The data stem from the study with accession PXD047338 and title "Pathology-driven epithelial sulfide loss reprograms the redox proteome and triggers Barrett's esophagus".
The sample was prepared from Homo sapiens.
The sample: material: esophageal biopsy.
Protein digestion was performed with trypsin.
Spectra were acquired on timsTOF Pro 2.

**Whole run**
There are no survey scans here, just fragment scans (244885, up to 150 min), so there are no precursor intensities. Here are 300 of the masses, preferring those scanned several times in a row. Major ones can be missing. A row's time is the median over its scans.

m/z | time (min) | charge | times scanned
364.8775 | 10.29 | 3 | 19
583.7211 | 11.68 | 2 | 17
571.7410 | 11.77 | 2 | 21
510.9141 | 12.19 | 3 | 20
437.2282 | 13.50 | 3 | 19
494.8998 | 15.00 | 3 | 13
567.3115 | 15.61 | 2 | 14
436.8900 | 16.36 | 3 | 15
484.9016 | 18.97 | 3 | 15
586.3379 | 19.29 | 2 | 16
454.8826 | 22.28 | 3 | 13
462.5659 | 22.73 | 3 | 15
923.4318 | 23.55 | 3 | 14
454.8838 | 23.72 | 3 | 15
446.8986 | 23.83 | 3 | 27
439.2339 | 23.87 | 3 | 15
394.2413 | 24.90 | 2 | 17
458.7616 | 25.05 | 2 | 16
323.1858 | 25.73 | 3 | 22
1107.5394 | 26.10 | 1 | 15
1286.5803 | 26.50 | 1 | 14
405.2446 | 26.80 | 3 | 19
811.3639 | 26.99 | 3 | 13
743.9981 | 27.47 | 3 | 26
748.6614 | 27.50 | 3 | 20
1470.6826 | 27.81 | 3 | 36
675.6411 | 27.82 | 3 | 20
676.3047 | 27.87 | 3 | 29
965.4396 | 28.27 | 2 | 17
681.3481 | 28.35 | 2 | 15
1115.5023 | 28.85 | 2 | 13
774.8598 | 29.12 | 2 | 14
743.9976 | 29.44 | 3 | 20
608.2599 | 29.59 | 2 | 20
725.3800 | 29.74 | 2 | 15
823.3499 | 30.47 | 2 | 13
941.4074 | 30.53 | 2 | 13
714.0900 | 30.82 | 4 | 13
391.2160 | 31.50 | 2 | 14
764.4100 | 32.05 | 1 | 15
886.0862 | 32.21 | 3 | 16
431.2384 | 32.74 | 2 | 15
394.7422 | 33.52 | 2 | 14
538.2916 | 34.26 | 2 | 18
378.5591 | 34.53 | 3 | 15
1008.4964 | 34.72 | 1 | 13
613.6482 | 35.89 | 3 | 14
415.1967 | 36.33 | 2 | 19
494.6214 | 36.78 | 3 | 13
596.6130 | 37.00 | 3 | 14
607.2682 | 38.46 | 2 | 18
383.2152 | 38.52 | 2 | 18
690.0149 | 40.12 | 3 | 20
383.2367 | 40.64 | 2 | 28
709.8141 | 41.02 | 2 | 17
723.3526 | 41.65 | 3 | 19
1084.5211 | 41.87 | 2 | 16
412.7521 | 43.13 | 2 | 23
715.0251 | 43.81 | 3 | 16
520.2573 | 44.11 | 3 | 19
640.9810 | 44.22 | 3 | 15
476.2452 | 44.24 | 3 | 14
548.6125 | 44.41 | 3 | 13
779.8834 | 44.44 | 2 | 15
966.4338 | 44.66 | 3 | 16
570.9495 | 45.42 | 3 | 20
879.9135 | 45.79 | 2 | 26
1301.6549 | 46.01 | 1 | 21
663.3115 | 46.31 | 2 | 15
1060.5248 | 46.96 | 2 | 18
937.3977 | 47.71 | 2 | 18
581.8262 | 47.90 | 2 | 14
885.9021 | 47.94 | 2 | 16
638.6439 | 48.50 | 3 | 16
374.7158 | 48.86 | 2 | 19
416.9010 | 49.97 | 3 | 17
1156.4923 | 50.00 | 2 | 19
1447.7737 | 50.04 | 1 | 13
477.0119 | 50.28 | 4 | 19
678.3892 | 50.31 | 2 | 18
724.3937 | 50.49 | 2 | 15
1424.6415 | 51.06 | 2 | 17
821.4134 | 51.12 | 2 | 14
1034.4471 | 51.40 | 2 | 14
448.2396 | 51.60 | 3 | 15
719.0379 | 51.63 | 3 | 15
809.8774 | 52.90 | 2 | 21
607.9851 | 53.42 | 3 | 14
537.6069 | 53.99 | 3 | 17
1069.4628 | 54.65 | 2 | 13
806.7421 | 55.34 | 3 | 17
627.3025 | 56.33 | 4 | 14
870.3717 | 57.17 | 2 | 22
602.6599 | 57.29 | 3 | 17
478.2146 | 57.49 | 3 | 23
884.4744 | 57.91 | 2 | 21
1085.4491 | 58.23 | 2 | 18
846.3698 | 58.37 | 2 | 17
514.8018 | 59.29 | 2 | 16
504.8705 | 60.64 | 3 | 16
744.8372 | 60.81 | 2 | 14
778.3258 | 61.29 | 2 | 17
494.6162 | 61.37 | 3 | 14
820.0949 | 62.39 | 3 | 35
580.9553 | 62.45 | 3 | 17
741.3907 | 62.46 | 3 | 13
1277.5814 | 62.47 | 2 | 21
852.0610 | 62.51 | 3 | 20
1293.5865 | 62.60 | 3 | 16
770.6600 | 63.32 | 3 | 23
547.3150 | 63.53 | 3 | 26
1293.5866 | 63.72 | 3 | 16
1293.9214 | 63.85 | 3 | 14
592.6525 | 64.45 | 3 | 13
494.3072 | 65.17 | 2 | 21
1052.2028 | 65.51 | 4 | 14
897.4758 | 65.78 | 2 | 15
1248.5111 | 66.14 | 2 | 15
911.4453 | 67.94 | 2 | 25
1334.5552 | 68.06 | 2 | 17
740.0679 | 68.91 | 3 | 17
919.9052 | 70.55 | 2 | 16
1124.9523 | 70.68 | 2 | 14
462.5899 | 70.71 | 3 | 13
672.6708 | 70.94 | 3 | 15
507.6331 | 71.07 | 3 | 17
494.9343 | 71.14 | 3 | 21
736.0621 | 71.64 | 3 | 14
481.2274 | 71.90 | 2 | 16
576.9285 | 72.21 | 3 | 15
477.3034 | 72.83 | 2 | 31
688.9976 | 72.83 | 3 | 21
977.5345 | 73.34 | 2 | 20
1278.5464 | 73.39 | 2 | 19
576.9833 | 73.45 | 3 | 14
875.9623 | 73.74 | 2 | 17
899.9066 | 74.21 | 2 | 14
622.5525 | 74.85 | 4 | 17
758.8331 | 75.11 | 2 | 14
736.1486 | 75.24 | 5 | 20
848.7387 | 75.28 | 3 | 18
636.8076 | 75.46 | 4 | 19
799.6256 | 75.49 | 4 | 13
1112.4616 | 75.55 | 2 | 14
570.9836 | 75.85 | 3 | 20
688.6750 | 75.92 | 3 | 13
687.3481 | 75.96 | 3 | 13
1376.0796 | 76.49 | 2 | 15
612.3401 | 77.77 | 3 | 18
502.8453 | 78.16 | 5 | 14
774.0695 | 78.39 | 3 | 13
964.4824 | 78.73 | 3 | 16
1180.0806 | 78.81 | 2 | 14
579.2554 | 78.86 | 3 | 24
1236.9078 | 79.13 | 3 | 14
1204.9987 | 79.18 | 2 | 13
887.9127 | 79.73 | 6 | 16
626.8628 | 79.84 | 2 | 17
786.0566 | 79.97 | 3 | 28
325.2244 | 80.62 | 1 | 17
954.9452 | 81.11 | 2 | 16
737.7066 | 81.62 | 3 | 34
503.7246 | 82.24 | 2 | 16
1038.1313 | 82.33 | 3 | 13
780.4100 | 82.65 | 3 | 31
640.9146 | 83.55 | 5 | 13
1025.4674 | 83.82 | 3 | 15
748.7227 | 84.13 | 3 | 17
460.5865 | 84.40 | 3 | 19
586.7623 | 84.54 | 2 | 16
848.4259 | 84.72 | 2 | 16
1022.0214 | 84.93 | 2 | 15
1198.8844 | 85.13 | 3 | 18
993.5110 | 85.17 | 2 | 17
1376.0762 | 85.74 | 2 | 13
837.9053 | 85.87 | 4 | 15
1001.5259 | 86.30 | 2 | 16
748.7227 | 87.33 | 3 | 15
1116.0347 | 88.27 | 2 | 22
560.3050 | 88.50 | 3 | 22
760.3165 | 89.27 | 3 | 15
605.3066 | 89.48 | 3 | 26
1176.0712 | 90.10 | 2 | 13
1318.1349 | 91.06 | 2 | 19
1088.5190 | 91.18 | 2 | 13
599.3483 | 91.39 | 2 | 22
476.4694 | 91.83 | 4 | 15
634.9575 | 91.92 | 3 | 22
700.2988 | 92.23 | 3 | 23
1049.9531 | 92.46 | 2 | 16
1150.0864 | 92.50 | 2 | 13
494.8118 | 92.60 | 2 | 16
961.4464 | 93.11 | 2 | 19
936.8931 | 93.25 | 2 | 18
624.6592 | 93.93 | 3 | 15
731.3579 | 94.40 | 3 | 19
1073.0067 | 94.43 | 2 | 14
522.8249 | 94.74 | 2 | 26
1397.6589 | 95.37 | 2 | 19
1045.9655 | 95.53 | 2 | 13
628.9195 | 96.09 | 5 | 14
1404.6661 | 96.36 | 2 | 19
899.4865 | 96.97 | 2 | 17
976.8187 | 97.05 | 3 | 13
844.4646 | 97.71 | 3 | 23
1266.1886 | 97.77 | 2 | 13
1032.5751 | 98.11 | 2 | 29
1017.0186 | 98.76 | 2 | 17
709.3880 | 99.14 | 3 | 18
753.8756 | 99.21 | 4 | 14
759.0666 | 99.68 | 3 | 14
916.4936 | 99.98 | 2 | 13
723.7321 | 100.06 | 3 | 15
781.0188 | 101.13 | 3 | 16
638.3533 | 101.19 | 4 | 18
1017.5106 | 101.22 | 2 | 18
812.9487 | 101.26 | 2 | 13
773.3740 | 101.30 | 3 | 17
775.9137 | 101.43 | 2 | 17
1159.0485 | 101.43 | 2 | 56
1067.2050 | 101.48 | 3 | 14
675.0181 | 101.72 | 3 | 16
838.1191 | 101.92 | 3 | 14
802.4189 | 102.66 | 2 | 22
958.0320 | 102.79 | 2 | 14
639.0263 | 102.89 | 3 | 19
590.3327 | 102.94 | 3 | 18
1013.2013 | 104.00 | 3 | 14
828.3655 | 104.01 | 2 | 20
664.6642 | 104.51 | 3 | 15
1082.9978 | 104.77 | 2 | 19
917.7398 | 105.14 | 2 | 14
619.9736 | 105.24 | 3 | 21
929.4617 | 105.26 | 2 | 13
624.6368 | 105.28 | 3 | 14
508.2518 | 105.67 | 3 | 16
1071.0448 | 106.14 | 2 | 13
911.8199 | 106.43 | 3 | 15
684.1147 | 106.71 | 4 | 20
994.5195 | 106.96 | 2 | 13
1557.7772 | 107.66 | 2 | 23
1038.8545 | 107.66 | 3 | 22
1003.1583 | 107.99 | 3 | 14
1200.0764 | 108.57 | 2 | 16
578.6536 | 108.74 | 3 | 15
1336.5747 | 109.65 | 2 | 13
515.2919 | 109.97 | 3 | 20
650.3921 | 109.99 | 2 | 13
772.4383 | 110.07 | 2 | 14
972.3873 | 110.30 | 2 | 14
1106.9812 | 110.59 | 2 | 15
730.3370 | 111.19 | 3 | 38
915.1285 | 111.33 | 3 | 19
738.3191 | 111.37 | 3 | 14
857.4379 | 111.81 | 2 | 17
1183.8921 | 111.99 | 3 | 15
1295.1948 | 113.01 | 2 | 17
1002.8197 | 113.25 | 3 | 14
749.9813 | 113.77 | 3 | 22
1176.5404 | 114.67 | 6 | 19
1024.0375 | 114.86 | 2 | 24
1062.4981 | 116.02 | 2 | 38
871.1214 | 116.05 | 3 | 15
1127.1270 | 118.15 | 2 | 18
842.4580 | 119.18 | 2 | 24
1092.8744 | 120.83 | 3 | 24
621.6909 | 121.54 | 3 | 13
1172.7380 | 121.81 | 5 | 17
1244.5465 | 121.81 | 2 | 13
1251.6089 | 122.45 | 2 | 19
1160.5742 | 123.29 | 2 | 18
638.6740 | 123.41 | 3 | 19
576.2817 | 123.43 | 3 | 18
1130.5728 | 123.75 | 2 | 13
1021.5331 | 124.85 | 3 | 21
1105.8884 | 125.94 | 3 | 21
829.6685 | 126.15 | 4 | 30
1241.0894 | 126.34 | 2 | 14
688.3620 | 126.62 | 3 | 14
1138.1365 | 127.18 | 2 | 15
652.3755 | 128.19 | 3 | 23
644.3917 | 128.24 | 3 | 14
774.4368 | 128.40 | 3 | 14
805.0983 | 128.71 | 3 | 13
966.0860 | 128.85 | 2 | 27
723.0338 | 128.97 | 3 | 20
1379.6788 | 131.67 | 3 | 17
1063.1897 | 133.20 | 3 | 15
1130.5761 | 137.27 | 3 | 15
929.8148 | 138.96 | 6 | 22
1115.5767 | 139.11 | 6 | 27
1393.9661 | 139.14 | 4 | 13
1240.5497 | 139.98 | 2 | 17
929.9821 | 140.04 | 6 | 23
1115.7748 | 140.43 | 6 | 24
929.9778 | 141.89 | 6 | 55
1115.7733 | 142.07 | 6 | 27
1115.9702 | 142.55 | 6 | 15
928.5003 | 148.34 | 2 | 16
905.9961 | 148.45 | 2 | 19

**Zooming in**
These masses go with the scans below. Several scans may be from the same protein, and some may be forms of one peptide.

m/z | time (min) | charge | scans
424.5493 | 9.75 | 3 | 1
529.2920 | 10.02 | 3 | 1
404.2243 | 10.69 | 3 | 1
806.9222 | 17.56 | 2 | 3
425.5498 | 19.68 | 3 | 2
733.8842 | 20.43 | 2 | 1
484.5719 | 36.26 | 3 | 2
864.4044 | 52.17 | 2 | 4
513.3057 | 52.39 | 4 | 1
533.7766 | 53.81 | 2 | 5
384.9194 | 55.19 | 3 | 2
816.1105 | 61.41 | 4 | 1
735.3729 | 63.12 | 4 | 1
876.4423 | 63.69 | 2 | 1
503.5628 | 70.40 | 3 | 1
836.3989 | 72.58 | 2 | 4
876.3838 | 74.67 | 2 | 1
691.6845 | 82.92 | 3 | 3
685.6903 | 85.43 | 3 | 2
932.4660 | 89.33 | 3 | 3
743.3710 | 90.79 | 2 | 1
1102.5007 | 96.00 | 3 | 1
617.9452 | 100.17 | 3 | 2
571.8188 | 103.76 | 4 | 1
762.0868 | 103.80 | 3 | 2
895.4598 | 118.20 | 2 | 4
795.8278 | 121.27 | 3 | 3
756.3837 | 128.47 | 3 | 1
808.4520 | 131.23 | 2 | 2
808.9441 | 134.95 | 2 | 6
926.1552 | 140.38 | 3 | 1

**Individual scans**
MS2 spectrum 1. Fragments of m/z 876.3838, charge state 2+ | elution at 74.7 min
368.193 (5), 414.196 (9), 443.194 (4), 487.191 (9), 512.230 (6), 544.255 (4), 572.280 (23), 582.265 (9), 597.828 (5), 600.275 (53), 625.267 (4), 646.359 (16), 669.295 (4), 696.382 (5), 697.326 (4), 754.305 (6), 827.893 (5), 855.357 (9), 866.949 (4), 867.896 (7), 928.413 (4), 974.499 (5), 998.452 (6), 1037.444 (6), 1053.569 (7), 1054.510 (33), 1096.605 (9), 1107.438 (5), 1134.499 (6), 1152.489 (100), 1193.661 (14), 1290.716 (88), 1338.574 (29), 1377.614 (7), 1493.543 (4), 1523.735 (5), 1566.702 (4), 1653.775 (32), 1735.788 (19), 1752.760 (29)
Ion assignments:
ion	m/z
b5	414.196
a6	572.280
b6-H2O	582.265
b6	600.275
y5	625.267
b7	697.326
y6	754.305
y7	855.357
b10	998.452
y10-H3PO4	1054.510
y10	1152.489
y11	1338.574
Sequence: AGGLDWPEATEVS[Phospho]PSR
Estimated confidence: likely, 65%
Could also be: AGGLDWPEATEVSPS[Phospho]R, long shot, 20%

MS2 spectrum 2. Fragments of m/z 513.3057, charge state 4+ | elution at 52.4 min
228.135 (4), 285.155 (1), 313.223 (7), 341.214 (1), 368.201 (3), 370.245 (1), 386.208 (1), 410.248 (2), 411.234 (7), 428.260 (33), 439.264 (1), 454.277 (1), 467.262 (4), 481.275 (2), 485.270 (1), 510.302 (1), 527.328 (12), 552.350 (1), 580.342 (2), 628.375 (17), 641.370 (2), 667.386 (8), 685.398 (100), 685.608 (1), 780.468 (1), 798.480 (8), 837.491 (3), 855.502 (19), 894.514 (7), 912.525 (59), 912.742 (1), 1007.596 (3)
Ion assignments:
ion	m/z
int(LGG)	228.135
a4	313.223
b4	341.214
y4-H2O	428.260
y16++	855.502
y9-NH3	894.514
y18++	912.525
Sequence: LLGGM[Oxidation]ALLLLQALPSPLSAR
Estimated confidence: long shot, 35%

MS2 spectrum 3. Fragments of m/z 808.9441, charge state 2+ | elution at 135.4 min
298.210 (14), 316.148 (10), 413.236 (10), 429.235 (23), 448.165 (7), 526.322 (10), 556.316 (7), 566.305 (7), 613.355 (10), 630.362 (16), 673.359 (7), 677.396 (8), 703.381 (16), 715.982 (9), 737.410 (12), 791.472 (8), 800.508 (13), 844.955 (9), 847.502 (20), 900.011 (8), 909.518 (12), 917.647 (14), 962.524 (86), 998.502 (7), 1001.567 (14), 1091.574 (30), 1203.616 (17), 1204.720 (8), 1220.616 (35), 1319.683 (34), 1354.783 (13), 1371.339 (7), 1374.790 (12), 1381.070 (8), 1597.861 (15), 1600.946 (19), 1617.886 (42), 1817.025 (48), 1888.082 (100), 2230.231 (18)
Ion assignments:
ion	m/z
b3	298.210
int(ALVE)	413.236
b5	526.322
y5	677.396
y7	847.502
y8	962.524
y9	1091.574
y10	1220.616
y11	1319.683
Sequence: LALVEEN[Deamidated]GIFELLR
Estimated confidence: toss-up, 40%

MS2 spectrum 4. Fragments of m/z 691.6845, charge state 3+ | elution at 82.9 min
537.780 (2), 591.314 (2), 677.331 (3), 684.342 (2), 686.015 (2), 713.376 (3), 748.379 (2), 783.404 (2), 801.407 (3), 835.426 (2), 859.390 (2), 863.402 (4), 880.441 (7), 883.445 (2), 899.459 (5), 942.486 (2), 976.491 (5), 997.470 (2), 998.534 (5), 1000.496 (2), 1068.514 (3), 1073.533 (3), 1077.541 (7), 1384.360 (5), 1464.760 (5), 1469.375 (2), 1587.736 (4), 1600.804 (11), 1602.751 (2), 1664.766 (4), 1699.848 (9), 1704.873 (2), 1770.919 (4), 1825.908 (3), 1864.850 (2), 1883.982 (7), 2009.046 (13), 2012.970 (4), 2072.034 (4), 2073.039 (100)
Ion assignments:
ion	m/z
p-NH3+++	686.015
y6-NH3	748.379
y17++	942.486
y9	976.491
b8	1000.496
y10	1073.533
y14	1600.804
b15	1664.766
y15	1699.848
y16	1770.919
y17	1883.982
p	2073.039
Sequence: [Acetyl]-M[Oxidation]LAVHFDKPGGPENLYVK
Estimated confidence: very likely, 90%

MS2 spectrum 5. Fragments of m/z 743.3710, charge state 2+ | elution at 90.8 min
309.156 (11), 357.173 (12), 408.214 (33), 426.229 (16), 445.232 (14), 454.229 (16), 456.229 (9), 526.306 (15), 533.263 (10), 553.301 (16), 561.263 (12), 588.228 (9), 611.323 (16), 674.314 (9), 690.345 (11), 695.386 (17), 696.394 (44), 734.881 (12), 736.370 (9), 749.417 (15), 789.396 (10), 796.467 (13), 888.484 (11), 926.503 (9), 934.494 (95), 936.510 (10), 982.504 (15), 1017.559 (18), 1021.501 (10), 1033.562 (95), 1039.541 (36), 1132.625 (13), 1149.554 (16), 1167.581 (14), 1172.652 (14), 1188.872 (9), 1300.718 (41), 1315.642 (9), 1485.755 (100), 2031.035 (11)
Ion assignments:
ion	m/z
y7-H2O++	454.229
b6	561.263
y5	695.386
y8	982.504
y9-H2O	1021.501
y9	1039.541
y11	1315.642
Sequence: LGFEGGQ[Deamidated]TPFYIR
Estimated confidence: very likely, 85%

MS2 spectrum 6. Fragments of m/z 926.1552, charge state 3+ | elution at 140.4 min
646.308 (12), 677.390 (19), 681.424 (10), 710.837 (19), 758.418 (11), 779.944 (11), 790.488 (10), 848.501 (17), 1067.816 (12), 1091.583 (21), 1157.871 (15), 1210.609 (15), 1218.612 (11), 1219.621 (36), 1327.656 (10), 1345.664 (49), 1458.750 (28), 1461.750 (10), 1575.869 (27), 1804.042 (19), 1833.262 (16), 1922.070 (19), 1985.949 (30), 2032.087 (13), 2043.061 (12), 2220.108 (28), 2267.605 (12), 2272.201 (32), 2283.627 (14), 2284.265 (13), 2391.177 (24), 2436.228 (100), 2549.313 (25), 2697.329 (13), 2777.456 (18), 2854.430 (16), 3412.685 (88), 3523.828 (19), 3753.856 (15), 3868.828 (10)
Ion assignments:
ion	m/z
y5	677.390
y6	790.488
y21++	1218.612
y10	1219.621
b12-H2O	1327.656
b12	1345.664
b13	1458.750
y21	2436.228
y22	2549.313
Sequence: NLIYDNADNKLALVEENGIFELLR
Estimated confidence: very likely, 90%

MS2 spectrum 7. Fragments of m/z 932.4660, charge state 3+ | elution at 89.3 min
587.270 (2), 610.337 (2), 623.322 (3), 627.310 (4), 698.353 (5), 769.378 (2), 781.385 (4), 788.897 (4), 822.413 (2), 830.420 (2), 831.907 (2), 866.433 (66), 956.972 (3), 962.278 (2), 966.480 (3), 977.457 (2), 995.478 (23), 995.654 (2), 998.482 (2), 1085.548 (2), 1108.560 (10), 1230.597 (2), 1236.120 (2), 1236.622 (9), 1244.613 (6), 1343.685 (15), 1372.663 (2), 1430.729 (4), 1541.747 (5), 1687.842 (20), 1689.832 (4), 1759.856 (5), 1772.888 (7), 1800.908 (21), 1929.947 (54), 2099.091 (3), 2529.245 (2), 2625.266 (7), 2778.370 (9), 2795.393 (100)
Ion assignments:
ion	m/z
y5	627.310
y6	698.353
y7	769.378
y8	866.433
b18-NH3++	956.972
y9-H2O	977.457
y9	995.478
y10	1108.560
y22++	1236.120
y11	1236.622
b12	1244.613
b13	1343.685
b14	1430.729
b15-H2O	1541.747
b16	1687.842
b17	1800.908
b18	1929.947
y24	2625.266
p	2795.393
Sequence: LGPGGLDDRYSLVSEQLEPAATSTYR
Estimated confidence: very likely, 90%

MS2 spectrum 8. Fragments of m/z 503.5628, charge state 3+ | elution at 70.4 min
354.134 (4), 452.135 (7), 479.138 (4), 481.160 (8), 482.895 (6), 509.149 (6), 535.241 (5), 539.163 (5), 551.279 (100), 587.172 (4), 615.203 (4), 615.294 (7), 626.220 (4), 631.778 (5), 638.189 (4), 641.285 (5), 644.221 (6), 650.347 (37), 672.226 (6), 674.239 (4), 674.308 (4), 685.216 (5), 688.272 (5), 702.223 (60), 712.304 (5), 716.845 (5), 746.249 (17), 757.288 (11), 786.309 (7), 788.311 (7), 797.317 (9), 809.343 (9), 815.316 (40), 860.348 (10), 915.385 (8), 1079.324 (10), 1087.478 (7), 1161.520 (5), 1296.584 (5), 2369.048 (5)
Ion assignments:
ion	m/z
y5	551.279
y6	650.347
b7	746.249
b10-H2O	1087.478
Sequence: SPASDTYIVFGEAK + an aluminium ion in place of three protons (+23.958 Da) (site open)
Estimated confidence: toss-up, 40%

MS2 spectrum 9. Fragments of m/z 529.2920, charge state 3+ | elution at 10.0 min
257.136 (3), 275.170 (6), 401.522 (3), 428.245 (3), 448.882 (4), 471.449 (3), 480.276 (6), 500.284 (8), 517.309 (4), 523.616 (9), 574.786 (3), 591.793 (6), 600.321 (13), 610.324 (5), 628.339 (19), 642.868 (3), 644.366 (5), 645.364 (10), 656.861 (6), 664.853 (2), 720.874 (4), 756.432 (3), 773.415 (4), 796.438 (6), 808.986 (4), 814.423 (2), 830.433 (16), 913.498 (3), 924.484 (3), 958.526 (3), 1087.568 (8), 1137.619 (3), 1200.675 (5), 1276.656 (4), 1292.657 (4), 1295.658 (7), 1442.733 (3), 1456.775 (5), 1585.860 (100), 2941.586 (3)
Ion assignments:
ion	m/z
y2	275.170
b4	500.284
p-NH3+++	523.616
b5-H2O	610.324
b5	628.339
y5	644.366
b6	756.432
y6	773.415
y7	830.433
b8-H2O	924.484
y8	958.526
p	1585.860
Sequence: RLTEQKGEQQIQK
Estimated confidence: near certain, 99%

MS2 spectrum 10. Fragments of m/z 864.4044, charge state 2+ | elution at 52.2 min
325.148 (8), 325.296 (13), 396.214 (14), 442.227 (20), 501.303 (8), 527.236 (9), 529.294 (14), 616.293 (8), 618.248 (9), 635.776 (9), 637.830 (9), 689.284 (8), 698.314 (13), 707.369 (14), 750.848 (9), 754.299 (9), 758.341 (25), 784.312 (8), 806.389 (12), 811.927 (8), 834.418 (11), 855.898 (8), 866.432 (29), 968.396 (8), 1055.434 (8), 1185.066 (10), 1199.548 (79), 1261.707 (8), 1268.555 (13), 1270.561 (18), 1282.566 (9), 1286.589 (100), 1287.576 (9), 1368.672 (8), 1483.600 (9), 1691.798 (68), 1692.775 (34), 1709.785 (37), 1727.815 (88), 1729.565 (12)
Ion assignments: none
Sequence: unassigned

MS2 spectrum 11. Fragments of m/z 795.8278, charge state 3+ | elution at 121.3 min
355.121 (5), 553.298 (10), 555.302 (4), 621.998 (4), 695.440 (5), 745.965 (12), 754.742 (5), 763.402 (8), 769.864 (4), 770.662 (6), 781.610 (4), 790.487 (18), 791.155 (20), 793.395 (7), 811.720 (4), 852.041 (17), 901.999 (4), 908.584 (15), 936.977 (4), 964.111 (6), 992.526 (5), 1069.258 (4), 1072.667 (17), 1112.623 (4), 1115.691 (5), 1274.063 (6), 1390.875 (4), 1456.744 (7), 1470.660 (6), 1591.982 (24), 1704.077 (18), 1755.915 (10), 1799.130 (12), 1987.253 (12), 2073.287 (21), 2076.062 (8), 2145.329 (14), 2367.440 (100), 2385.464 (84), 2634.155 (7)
Ion assignments:
ion	m/z
b6-NH3	553.298
y12++	695.440
y13++	745.965
y15++	852.041
y16++	908.584
y20++	1072.667
y16-NH3	1799.130
y19	2073.287
p	2385.464
Sequence: QLASGLLLVTGPLVLNRVPLRR
Estimated confidence: very likely, 90%

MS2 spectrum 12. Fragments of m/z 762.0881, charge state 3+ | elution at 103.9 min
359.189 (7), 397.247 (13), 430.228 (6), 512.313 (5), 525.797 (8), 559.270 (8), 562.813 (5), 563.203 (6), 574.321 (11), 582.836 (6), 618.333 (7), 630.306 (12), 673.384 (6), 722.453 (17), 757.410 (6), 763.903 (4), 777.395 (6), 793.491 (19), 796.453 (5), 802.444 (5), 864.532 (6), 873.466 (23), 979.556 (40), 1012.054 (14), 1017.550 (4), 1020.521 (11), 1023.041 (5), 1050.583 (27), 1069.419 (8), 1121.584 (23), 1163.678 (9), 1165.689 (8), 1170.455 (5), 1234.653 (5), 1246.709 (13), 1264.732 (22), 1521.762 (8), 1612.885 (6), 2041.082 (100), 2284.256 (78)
Ion assignments:
ion	m/z
y3	359.189
b7++	397.247
int(VSKD)	430.228
b4	512.313
b10++	525.797
y5	574.321
y6	673.384
b6	722.453
b7	793.491
y7	802.444
b8	864.532
y8	873.466
b9	979.556
b19-H2O++	1012.054
y9	1020.521
b10	1050.583
y10	1121.584
b11	1163.678
y11	1234.653
b12-H2O	1246.709
b12	1264.732
b19	2041.082
p	2284.256
Sequence: LRELPLAADALTFAEVSKDPK
Estimated confidence: near certain, 99%

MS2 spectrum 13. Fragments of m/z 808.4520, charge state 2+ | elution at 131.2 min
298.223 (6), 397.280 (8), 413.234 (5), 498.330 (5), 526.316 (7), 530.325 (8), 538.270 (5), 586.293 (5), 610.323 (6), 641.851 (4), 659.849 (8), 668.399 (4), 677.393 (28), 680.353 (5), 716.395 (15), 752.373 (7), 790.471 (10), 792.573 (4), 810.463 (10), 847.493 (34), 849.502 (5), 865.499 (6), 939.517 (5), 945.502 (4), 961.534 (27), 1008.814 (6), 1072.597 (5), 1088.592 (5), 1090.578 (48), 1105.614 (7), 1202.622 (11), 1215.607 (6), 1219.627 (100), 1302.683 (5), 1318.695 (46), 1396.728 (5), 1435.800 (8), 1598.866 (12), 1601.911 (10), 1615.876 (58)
Compared with scan 6, the neutral mass is about 1160.55 Da lighter. The peaks in common include that scan's y5, y6 and y10.
Ion assignments:
ion	m/z
b4	397.280
int(ALVE)	413.234
b5	526.316
y4	530.325
y10++	610.323
y11++	659.849
y5	677.393
y12++	716.395
b7-NH3	752.373
y6	790.471
y7	847.493
b9	939.517
y8	961.534
y9-H2O	1072.597
y9	1090.578
y10-NH3	1202.622
b11	1215.607
y10	1219.627
y11	1318.695
Sequence: LALVEENGIFELLR
Estimated confidence: near certain, 99%

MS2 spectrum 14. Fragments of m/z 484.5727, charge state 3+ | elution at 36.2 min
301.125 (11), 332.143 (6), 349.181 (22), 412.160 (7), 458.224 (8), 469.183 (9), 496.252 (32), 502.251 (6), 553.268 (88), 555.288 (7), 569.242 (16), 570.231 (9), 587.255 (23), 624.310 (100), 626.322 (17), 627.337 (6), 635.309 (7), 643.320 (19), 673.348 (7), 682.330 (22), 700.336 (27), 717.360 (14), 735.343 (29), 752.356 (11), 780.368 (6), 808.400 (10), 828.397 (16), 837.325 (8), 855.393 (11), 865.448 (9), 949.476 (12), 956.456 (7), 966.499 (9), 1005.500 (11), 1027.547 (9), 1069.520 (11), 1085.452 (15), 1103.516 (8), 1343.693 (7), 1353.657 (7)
Ion assignments:
ion	m/z
y3	349.181
b4-NH3	469.183
y4	496.252
y5	553.268
b5-H2O	569.242
b5-NH3	570.231
b5	587.255
y6	624.310
b6-H2O	682.330
b6	700.336
y7-NH3	735.343
y7	752.356
b7	828.397
y8	865.448
y9-NH3	949.476
b9	956.456
y9	966.499
b10	1103.516
Sequence: GQYHTLQAGFSSR
Estimated confidence: near certain, 99%

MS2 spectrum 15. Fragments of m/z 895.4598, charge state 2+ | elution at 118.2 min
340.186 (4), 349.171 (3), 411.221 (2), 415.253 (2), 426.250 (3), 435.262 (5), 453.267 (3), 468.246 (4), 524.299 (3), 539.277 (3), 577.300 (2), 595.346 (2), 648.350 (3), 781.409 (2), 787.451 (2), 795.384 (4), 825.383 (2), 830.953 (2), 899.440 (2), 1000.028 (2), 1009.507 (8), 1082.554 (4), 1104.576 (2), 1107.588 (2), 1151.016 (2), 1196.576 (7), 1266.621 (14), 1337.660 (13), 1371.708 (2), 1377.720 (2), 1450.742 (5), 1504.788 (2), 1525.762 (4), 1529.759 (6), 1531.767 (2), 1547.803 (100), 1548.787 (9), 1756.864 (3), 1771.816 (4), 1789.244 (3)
Ion assignments:
ion	m/z
b3	340.186
y3	349.171
b4-H2O	435.262
b4	453.267
int(PLAAD)	468.246
b6	595.346
b8	781.409
y7	795.384
y16++	830.953
y9	1009.507
y12	1266.621
y13	1337.660
y14	1450.742
y15	1547.803
Sequence: ELPLAADALTFAEVSKD
Estimated confidence: near certain, 99%

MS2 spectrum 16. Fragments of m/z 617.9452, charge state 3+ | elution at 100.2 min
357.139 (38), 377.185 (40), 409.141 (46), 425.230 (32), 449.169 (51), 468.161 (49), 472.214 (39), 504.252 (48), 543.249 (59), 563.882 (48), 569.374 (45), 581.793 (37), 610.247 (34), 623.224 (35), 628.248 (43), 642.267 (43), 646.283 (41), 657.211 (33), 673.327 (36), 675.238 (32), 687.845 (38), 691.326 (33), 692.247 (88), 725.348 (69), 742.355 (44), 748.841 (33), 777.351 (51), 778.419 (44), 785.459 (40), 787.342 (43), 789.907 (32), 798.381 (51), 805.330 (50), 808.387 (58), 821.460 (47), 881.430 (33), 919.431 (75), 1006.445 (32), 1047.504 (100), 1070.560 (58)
Ion assignments:
ion	m/z
y2	377.185
int(QDLW)	543.249
b6-CH4SO	628.248
y4	691.326
b6	692.247
b7	805.330
y6	919.431
Sequence: M[Oxidation]TDQEAIQDLWQW[Oxidation]R
Estimated confidence: long shot, 35%

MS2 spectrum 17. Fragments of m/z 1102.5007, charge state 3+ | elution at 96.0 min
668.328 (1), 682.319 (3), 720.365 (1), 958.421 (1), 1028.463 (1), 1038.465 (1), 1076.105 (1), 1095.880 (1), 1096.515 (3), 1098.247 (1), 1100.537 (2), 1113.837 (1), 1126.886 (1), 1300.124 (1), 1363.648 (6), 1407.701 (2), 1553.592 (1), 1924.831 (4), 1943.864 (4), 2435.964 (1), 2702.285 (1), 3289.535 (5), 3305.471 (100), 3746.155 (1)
Ion assignments:
ion	m/z
b7-H2O	668.328
y12++	682.319
y9	1038.465
p-H2O+++	1096.515
y12	1363.648
b19-H2O	1924.831
p	3305.471
Sequence: QSVDGKAPLATGEDDDDEVPDLVENFDEASK
Estimated confidence: toss-up, 60%

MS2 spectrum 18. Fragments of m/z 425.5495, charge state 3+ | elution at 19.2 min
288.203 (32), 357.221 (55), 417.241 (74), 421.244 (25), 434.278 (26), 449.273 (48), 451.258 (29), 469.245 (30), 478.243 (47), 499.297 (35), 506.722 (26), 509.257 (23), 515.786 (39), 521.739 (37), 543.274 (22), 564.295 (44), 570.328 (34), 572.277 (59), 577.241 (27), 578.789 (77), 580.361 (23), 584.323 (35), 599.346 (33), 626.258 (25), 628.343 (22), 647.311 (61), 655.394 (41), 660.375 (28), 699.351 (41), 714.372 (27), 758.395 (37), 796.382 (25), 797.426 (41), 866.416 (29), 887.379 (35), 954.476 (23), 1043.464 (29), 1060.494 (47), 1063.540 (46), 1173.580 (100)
Ion assignments:
ion	m/z
y2	288.203
y3	417.241
y8-H2O++	521.739
y9-NH3++	578.789
b5	628.343
y5	647.311
y7-NH3	887.379
y8-NH3	1043.464
y8	1060.494
y9	1173.580
Sequence: TLREQDDELR
Estimated confidence: near certain, 98%

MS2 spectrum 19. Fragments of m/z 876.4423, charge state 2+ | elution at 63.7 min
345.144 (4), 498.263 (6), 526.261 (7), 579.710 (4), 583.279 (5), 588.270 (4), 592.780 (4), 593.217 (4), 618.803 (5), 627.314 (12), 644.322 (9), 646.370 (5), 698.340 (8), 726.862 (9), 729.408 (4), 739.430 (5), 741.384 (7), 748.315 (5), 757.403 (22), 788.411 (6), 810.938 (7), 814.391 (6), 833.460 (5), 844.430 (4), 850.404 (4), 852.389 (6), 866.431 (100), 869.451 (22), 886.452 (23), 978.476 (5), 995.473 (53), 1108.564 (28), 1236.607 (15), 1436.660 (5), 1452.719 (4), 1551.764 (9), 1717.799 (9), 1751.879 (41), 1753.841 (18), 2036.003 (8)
Compared with scan 7, this peptide measures about 1043.51 Da lighter. Recurring here: that scan's y5, y6, y8, y9, y10 and y11. Moved by the same mass: that scan's b16 to 644.322 (b6 here), b17 to 757.403 (b7 here), b18 to 886.452 (b8 here).
Ion assignments:
ion	m/z
b5-H2O	498.263
y4	526.261
y11++	618.803
y5	627.314
b6	644.322
y6	698.340
y13++	726.862
a7	729.408
b7	757.403
y8	866.431
b8	886.452
y9	995.473
y10	1108.564
y11	1236.607
y13	1452.719
y14	1551.764
p	1751.879
Sequence: SLVSEQLEPAATSTYR
Estimated confidence: near certain, 99%

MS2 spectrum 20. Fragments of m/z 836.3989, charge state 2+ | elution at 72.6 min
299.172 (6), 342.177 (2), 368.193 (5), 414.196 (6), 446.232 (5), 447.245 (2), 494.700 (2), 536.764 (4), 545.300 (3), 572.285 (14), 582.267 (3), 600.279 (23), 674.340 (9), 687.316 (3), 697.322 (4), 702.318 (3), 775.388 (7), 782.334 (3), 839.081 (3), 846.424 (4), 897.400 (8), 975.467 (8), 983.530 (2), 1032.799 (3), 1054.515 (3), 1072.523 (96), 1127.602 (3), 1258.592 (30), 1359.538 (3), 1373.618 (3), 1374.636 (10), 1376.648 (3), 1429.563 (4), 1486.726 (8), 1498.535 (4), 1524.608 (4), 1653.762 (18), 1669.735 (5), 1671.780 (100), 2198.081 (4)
Ion assignments:
ion	m/z
b4	299.172
y3-NH3	342.177
b5	414.196
y4	446.232
y10++	536.764
y5	545.300
b6-H2O	582.267
b6	600.279
y6	674.340
y12++	687.316
b7	697.322
y7	775.388
y8	846.424
b9	897.400
y9	975.467
y10-H2O	1054.515
y10	1072.523
y11	1258.592
y12	1373.618
y13	1486.726
p	1671.780
Sequence: AGGLDWPEATEVSPSR
Estimated confidence: near certain, 99%

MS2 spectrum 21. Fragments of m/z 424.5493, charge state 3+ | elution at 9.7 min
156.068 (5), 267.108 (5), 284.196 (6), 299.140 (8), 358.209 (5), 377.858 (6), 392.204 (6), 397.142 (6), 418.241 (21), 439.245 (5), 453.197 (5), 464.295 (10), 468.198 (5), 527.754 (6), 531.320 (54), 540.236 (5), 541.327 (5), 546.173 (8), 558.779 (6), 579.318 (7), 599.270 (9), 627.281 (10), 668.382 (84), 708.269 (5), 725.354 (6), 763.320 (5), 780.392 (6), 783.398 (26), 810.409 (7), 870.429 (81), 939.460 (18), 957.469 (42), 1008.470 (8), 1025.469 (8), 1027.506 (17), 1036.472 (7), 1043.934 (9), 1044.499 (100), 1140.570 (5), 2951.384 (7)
Ion assignments:
ion	m/z
y6++	392.204
y3	418.241
y4	531.320
y5	668.382
y6	783.398
y7	870.429
y8-H2O	939.460
y8	957.469
y9	1044.499
y10-NH3	1140.570
Sequence: NLSSSDHLKDR
Estimated confidence: near certain, 99%

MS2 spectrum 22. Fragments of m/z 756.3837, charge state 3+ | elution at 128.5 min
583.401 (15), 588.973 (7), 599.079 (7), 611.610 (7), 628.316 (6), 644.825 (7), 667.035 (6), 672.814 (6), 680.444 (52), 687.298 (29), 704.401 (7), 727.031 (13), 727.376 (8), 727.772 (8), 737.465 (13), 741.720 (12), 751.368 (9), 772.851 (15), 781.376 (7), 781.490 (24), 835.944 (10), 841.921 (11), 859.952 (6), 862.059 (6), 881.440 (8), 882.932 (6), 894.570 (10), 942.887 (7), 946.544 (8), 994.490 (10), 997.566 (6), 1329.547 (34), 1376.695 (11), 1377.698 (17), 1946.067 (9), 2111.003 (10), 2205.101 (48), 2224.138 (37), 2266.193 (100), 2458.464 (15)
Ion assignments:
ion	m/z
y5	583.401
y6	680.444
y7	781.490
y8	894.570
Sequence: M[Oxidation]SVQPTVSLGGFEITPPVVLR and an aluminium ion in place of three protons (+23.958 Da), position not fixed by the fragments
Estimated confidence: long shot, 30%
Could also be: MSVQP[Oxidation]TVSLGGFEITPPVVLR + an aluminium ion in place of three protons (+23.958 Da) (site open), long shot, 10%

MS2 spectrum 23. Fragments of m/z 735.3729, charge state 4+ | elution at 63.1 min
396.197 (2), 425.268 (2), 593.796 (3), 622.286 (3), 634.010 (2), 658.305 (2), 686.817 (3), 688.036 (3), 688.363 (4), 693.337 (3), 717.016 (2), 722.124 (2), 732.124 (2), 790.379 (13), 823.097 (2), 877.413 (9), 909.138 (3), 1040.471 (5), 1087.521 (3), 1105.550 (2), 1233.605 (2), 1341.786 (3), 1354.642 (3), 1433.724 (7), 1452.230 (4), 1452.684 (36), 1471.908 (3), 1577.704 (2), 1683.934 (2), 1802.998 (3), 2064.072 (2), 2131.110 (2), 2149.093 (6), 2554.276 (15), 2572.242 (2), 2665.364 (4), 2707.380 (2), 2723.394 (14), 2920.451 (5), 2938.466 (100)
Ion assignments:
ion	m/z
y5	622.286
b20+++	688.036
y6	693.337
y7	790.379
y8	877.413
y9	1040.471
b21-H2O	2131.110
b21	2149.093
y26	2723.394
p	2938.466
Sequence: SQGLSGDKTSGFRPIAKPAYSPASWSSR
Estimated confidence: toss-up, 60%

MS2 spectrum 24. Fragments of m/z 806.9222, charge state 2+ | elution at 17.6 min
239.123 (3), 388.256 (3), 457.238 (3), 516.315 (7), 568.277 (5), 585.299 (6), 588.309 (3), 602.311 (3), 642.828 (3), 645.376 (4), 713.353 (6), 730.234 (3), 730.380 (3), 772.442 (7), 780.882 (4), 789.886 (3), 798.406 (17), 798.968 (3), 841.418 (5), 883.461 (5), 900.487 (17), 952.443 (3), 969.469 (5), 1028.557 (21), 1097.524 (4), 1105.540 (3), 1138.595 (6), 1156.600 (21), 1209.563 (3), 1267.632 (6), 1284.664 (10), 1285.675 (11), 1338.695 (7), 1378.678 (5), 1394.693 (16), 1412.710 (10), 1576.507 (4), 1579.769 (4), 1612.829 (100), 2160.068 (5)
Ion assignments:
ion	m/z
y3	388.256
b4	457.238
y4	516.315
b5-NH3	568.277
b5	585.299
y10++	642.828
b6	713.353
y6	772.442
p-NH3++	798.406
b7	841.418
y7-NH3	883.461
y7	900.487
b8-NH3	952.443
b8	969.469
y8	1028.557
b9	1097.524
y9	1156.600
y10-NH3	1267.632
y10	1284.664
y10 13C	1285.675
b11	1338.695
y11	1412.710
p	1612.829
Sequence: SLQQQQQQQQLQK
Estimated confidence: near certain, 99%

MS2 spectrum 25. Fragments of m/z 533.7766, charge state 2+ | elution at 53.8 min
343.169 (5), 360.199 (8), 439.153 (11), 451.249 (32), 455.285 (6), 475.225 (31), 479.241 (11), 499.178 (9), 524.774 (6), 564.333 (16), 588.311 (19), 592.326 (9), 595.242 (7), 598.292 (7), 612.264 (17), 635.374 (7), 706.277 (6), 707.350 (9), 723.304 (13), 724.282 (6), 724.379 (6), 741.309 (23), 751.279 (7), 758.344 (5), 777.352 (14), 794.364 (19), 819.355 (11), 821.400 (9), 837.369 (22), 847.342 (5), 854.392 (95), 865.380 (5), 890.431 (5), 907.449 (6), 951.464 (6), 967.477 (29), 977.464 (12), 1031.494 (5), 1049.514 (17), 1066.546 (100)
Ion assignments:
ion	m/z
b3	360.199
y8-H2O++	475.225
p-H2O++	524.774
y6	707.350
y7-NH3	837.369
y7	854.392
y8	967.477
Sequence: VLM[Oxidation]SM[Oxidation]QGLR
Estimated confidence: very likely, 85%

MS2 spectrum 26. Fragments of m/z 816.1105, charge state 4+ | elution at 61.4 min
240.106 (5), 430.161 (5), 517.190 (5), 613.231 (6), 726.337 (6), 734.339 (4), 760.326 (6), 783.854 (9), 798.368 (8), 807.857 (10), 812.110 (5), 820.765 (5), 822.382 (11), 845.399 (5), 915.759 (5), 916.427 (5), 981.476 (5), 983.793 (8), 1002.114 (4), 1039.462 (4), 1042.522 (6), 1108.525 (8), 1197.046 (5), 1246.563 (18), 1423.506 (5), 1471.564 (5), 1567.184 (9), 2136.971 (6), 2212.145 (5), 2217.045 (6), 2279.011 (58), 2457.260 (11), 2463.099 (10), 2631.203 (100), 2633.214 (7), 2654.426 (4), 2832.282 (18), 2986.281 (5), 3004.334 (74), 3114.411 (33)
Ion assignments:
ion	m/z
b4	430.161
b5	517.190
b6-H2O	613.231
y19+++	760.326
y28++++	783.854
y22+++	845.399
y24+++	915.759
y27+++	1002.114
y19	2279.011
y21	2463.099
y23	2631.203
y25	2832.282
y27-H2O	2986.281
y27	3004.334
y28-H2O	3114.411
Sequence: [Acetyl]-SQGDSNPAAIPHAAEDIQGDDRWM[Oxidation]SQHNR
Estimated confidence: very likely, 90%

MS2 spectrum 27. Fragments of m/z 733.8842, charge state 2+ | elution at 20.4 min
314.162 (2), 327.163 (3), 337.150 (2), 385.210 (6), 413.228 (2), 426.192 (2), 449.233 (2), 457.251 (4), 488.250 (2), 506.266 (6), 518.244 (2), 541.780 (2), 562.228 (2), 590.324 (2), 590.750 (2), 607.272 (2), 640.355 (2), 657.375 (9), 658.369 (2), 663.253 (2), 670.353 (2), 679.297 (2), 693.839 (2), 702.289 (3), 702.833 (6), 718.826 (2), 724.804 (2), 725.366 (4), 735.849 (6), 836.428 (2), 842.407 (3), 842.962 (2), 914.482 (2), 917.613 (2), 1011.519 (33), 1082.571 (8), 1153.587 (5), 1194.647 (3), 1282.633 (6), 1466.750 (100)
Ion assignments:
ion	m/z
b4	385.210
y7-NH3++	449.233
y8++	506.266
y9++	541.780
y5	657.375
p-NH3++	725.366
y7	914.482
y8	1011.519
y9	1082.571
y10	1153.587
y11	1282.633
Sequence: AIEAAPQEPEQKR
Estimated confidence: near certain, 99%

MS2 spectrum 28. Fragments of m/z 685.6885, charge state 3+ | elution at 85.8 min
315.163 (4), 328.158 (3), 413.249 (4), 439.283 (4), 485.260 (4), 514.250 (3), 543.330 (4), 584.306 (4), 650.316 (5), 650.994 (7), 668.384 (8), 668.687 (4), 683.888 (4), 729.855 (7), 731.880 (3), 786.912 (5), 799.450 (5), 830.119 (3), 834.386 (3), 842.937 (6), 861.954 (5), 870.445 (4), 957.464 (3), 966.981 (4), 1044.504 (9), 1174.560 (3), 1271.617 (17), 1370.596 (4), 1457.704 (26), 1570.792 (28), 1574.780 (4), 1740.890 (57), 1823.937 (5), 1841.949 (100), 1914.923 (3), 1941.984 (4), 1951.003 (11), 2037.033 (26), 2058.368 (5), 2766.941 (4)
Against scan 21, this peptide measures about 783.42 Da heavier. The peaks in common include that scan's y5, y7, y8 and y9.
Ion assignments:
ion	m/z
b3	315.163
y9-NH3++	514.250
y5	668.384
y15-H2O++	861.954
y7	870.445
y8	957.464
y9	1044.504
y11	1271.617
y12	1457.704
y13	1570.792
y15	1740.890
y16-H2O	1823.937
y16	1841.949
Sequence: NVTGILWNLSSSDHLKDR
Estimated confidence: near certain, 99%

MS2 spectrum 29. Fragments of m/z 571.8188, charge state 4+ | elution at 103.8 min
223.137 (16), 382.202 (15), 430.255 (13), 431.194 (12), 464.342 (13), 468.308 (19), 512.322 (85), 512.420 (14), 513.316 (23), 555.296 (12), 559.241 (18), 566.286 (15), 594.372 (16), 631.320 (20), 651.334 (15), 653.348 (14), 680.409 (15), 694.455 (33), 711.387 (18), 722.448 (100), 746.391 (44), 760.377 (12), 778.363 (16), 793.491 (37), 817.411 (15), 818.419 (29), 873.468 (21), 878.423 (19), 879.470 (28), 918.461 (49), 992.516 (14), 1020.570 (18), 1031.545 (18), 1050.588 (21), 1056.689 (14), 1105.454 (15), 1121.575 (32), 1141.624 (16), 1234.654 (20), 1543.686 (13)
Same neutral mass as scan 12, at another charge and at about the same time. Shared peaks include that scan's b4, b6, b7, b10, y8, y10 and y11.
Ion assignments:
ion	m/z
b3-NH3	382.202
b4	512.322
y12++	653.348
a6	694.455
b6	722.448
y14++	746.391
b7	793.491
y8	873.468
b10	1050.588
y10	1121.575
y11	1234.654
Sequence: LRELPLAADALTFAEVSKDPK
Estimated confidence: very likely, 90%

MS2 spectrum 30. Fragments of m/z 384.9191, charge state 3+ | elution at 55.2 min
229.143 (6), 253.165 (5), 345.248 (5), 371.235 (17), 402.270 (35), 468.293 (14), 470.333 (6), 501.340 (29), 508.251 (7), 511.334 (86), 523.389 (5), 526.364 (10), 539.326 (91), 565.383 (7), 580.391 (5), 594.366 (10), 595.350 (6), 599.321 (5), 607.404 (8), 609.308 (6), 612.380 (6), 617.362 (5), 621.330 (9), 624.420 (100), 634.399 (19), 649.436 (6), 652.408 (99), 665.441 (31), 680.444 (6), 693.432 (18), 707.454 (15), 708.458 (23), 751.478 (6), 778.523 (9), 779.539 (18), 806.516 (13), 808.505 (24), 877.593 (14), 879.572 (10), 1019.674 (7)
Ion assignments:
ion	m/z
y3	345.248
b3	371.235
y4	402.270
b4	468.293
y5	501.340
a5	511.334
b5	539.326
a6	624.420
b6-H2O	634.399
b6	652.408
b7	751.478
b8	808.505
Sequence: TLRPALVGVVK
Estimated confidence: near certain, 99%

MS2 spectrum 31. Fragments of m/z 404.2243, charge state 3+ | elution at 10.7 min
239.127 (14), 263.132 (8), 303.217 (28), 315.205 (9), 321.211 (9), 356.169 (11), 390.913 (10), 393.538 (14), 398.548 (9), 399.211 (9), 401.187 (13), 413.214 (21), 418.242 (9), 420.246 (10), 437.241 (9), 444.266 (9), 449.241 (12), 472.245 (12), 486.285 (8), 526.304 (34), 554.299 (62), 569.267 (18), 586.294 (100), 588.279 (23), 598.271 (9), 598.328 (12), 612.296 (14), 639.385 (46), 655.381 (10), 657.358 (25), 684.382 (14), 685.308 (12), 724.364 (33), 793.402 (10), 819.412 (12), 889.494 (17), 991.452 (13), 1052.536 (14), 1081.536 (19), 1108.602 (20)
Ion assignments:
ion	m/z
p-NH3+++	398.548
y3	413.214
b4	472.245
y4	526.304
b5-NH3	569.267
b5	586.294
Sequence: VRESNVLHEK
Estimated confidence: very likely, 90%

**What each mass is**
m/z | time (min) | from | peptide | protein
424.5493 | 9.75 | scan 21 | NLSSSDHLKDR | PKP3
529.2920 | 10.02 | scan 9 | RLTEQKGEQQIQK | SUPT16H
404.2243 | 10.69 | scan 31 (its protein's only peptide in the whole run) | VRESNVLHEK | BPNT2 (rests on one peptide)
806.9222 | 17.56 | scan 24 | SLQQQQQQQQLQK | MINK1
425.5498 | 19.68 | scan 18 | TLREQDDELR | PKP3
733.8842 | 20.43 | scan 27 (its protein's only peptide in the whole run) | AIEAAPQEPEQKR | FLYWCH2 (rests on one peptide)
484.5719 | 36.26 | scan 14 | GQYHTLQAGFSSR | PKP3
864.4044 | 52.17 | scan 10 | no label | -
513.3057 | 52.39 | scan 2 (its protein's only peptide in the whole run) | LLGGM[Oxidation]ALLLLQALPSPLSAR (only a guess) | WBP1L, if the peptide is right (rests on one peptide)
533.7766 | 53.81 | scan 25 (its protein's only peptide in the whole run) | VLM[Oxidation]SM[Oxidation]QGLR | ZNF462 (or a close relative) (rests on one peptide)
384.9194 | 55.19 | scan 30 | TLRPALVGVVK | GRPEL1
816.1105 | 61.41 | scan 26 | [Acetyl]-SQGDSNPAAIPHAAEDIQGDDRWM[Oxidation]SQHNR | PAFAH1B2
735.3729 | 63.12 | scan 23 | SQGLSGDKTSGFRPIAKPAYSPASWSSR (uncertain) | PKP3, if the peptide is right
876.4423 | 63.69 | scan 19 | SLVSEQLEPAATSTYR | PKP3
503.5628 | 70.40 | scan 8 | SPASDTYIVFGEAK + an aluminium ion in place of three protons (+23.958 Da) (site open) (only a guess) | NACA, if the peptide is right
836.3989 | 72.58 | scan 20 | AGGLDWPEATEVSPSR | PKP3
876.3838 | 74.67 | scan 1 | AGGLDWPEATEVS[Phospho]PSR (site uncertain) | PKP3
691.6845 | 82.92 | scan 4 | [Acetyl]-M[Oxidation]LAVHFDKPGGPENLYVK | TP53I3
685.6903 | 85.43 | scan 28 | NVTGILWNLSSSDHLKDR | PKP3
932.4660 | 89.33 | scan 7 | LGPGGLDDRYSLVSEQLEPAATSTYR | PKP3
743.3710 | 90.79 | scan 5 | LGFEGGQ[Deamidated]TPFYIR | MRPL15
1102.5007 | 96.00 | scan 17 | QSVDGKAPLATGEDDDDEVPDLVENFDEASK (uncertain) | BTF3, if the peptide is right
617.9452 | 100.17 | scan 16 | M[Oxidation]TDQEAIQDLWQW[Oxidation]R (only a guess) | NPM1, if the peptide is right
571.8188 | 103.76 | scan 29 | LRELPLAADALTFAEVSKDPK | PKP3
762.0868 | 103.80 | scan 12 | LRELPLAADALTFAEVSKDPK | PKP3
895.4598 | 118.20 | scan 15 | ELPLAADALTFAEVSKD | PKP3
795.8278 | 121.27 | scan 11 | QLASGLLLVTGPLVLNRVPLRR | RPL6
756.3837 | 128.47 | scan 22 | M[Oxidation]SVQPTVSLGGFEITPPVVLR with an aluminium ion in place of three protons (+23.958 Da) (unlocalised) (only a guess) | NPM1, if the peptide is right
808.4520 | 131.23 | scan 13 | LALVEENGIFELLR | PKP3
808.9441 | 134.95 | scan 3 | LALVEEN[Deamidated]GIFELLR (only a guess) | PKP3, if the peptide is right
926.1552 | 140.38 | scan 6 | NLIYDNADNKLALVEENGIFELLR | PKP3

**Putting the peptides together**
- Scans 1, 6, 7, 12, 13, 14, 15, 18, 19, 20, 21, 28 and 29: 11 peptides of Plakophilin-3 (PKP3, Q9Y446). These scans cover residues 82-94, 186-211, 226-241, 387-420, 422-439 and 577-597 of its 797 residues. Scans 3 and 23 may belong here too.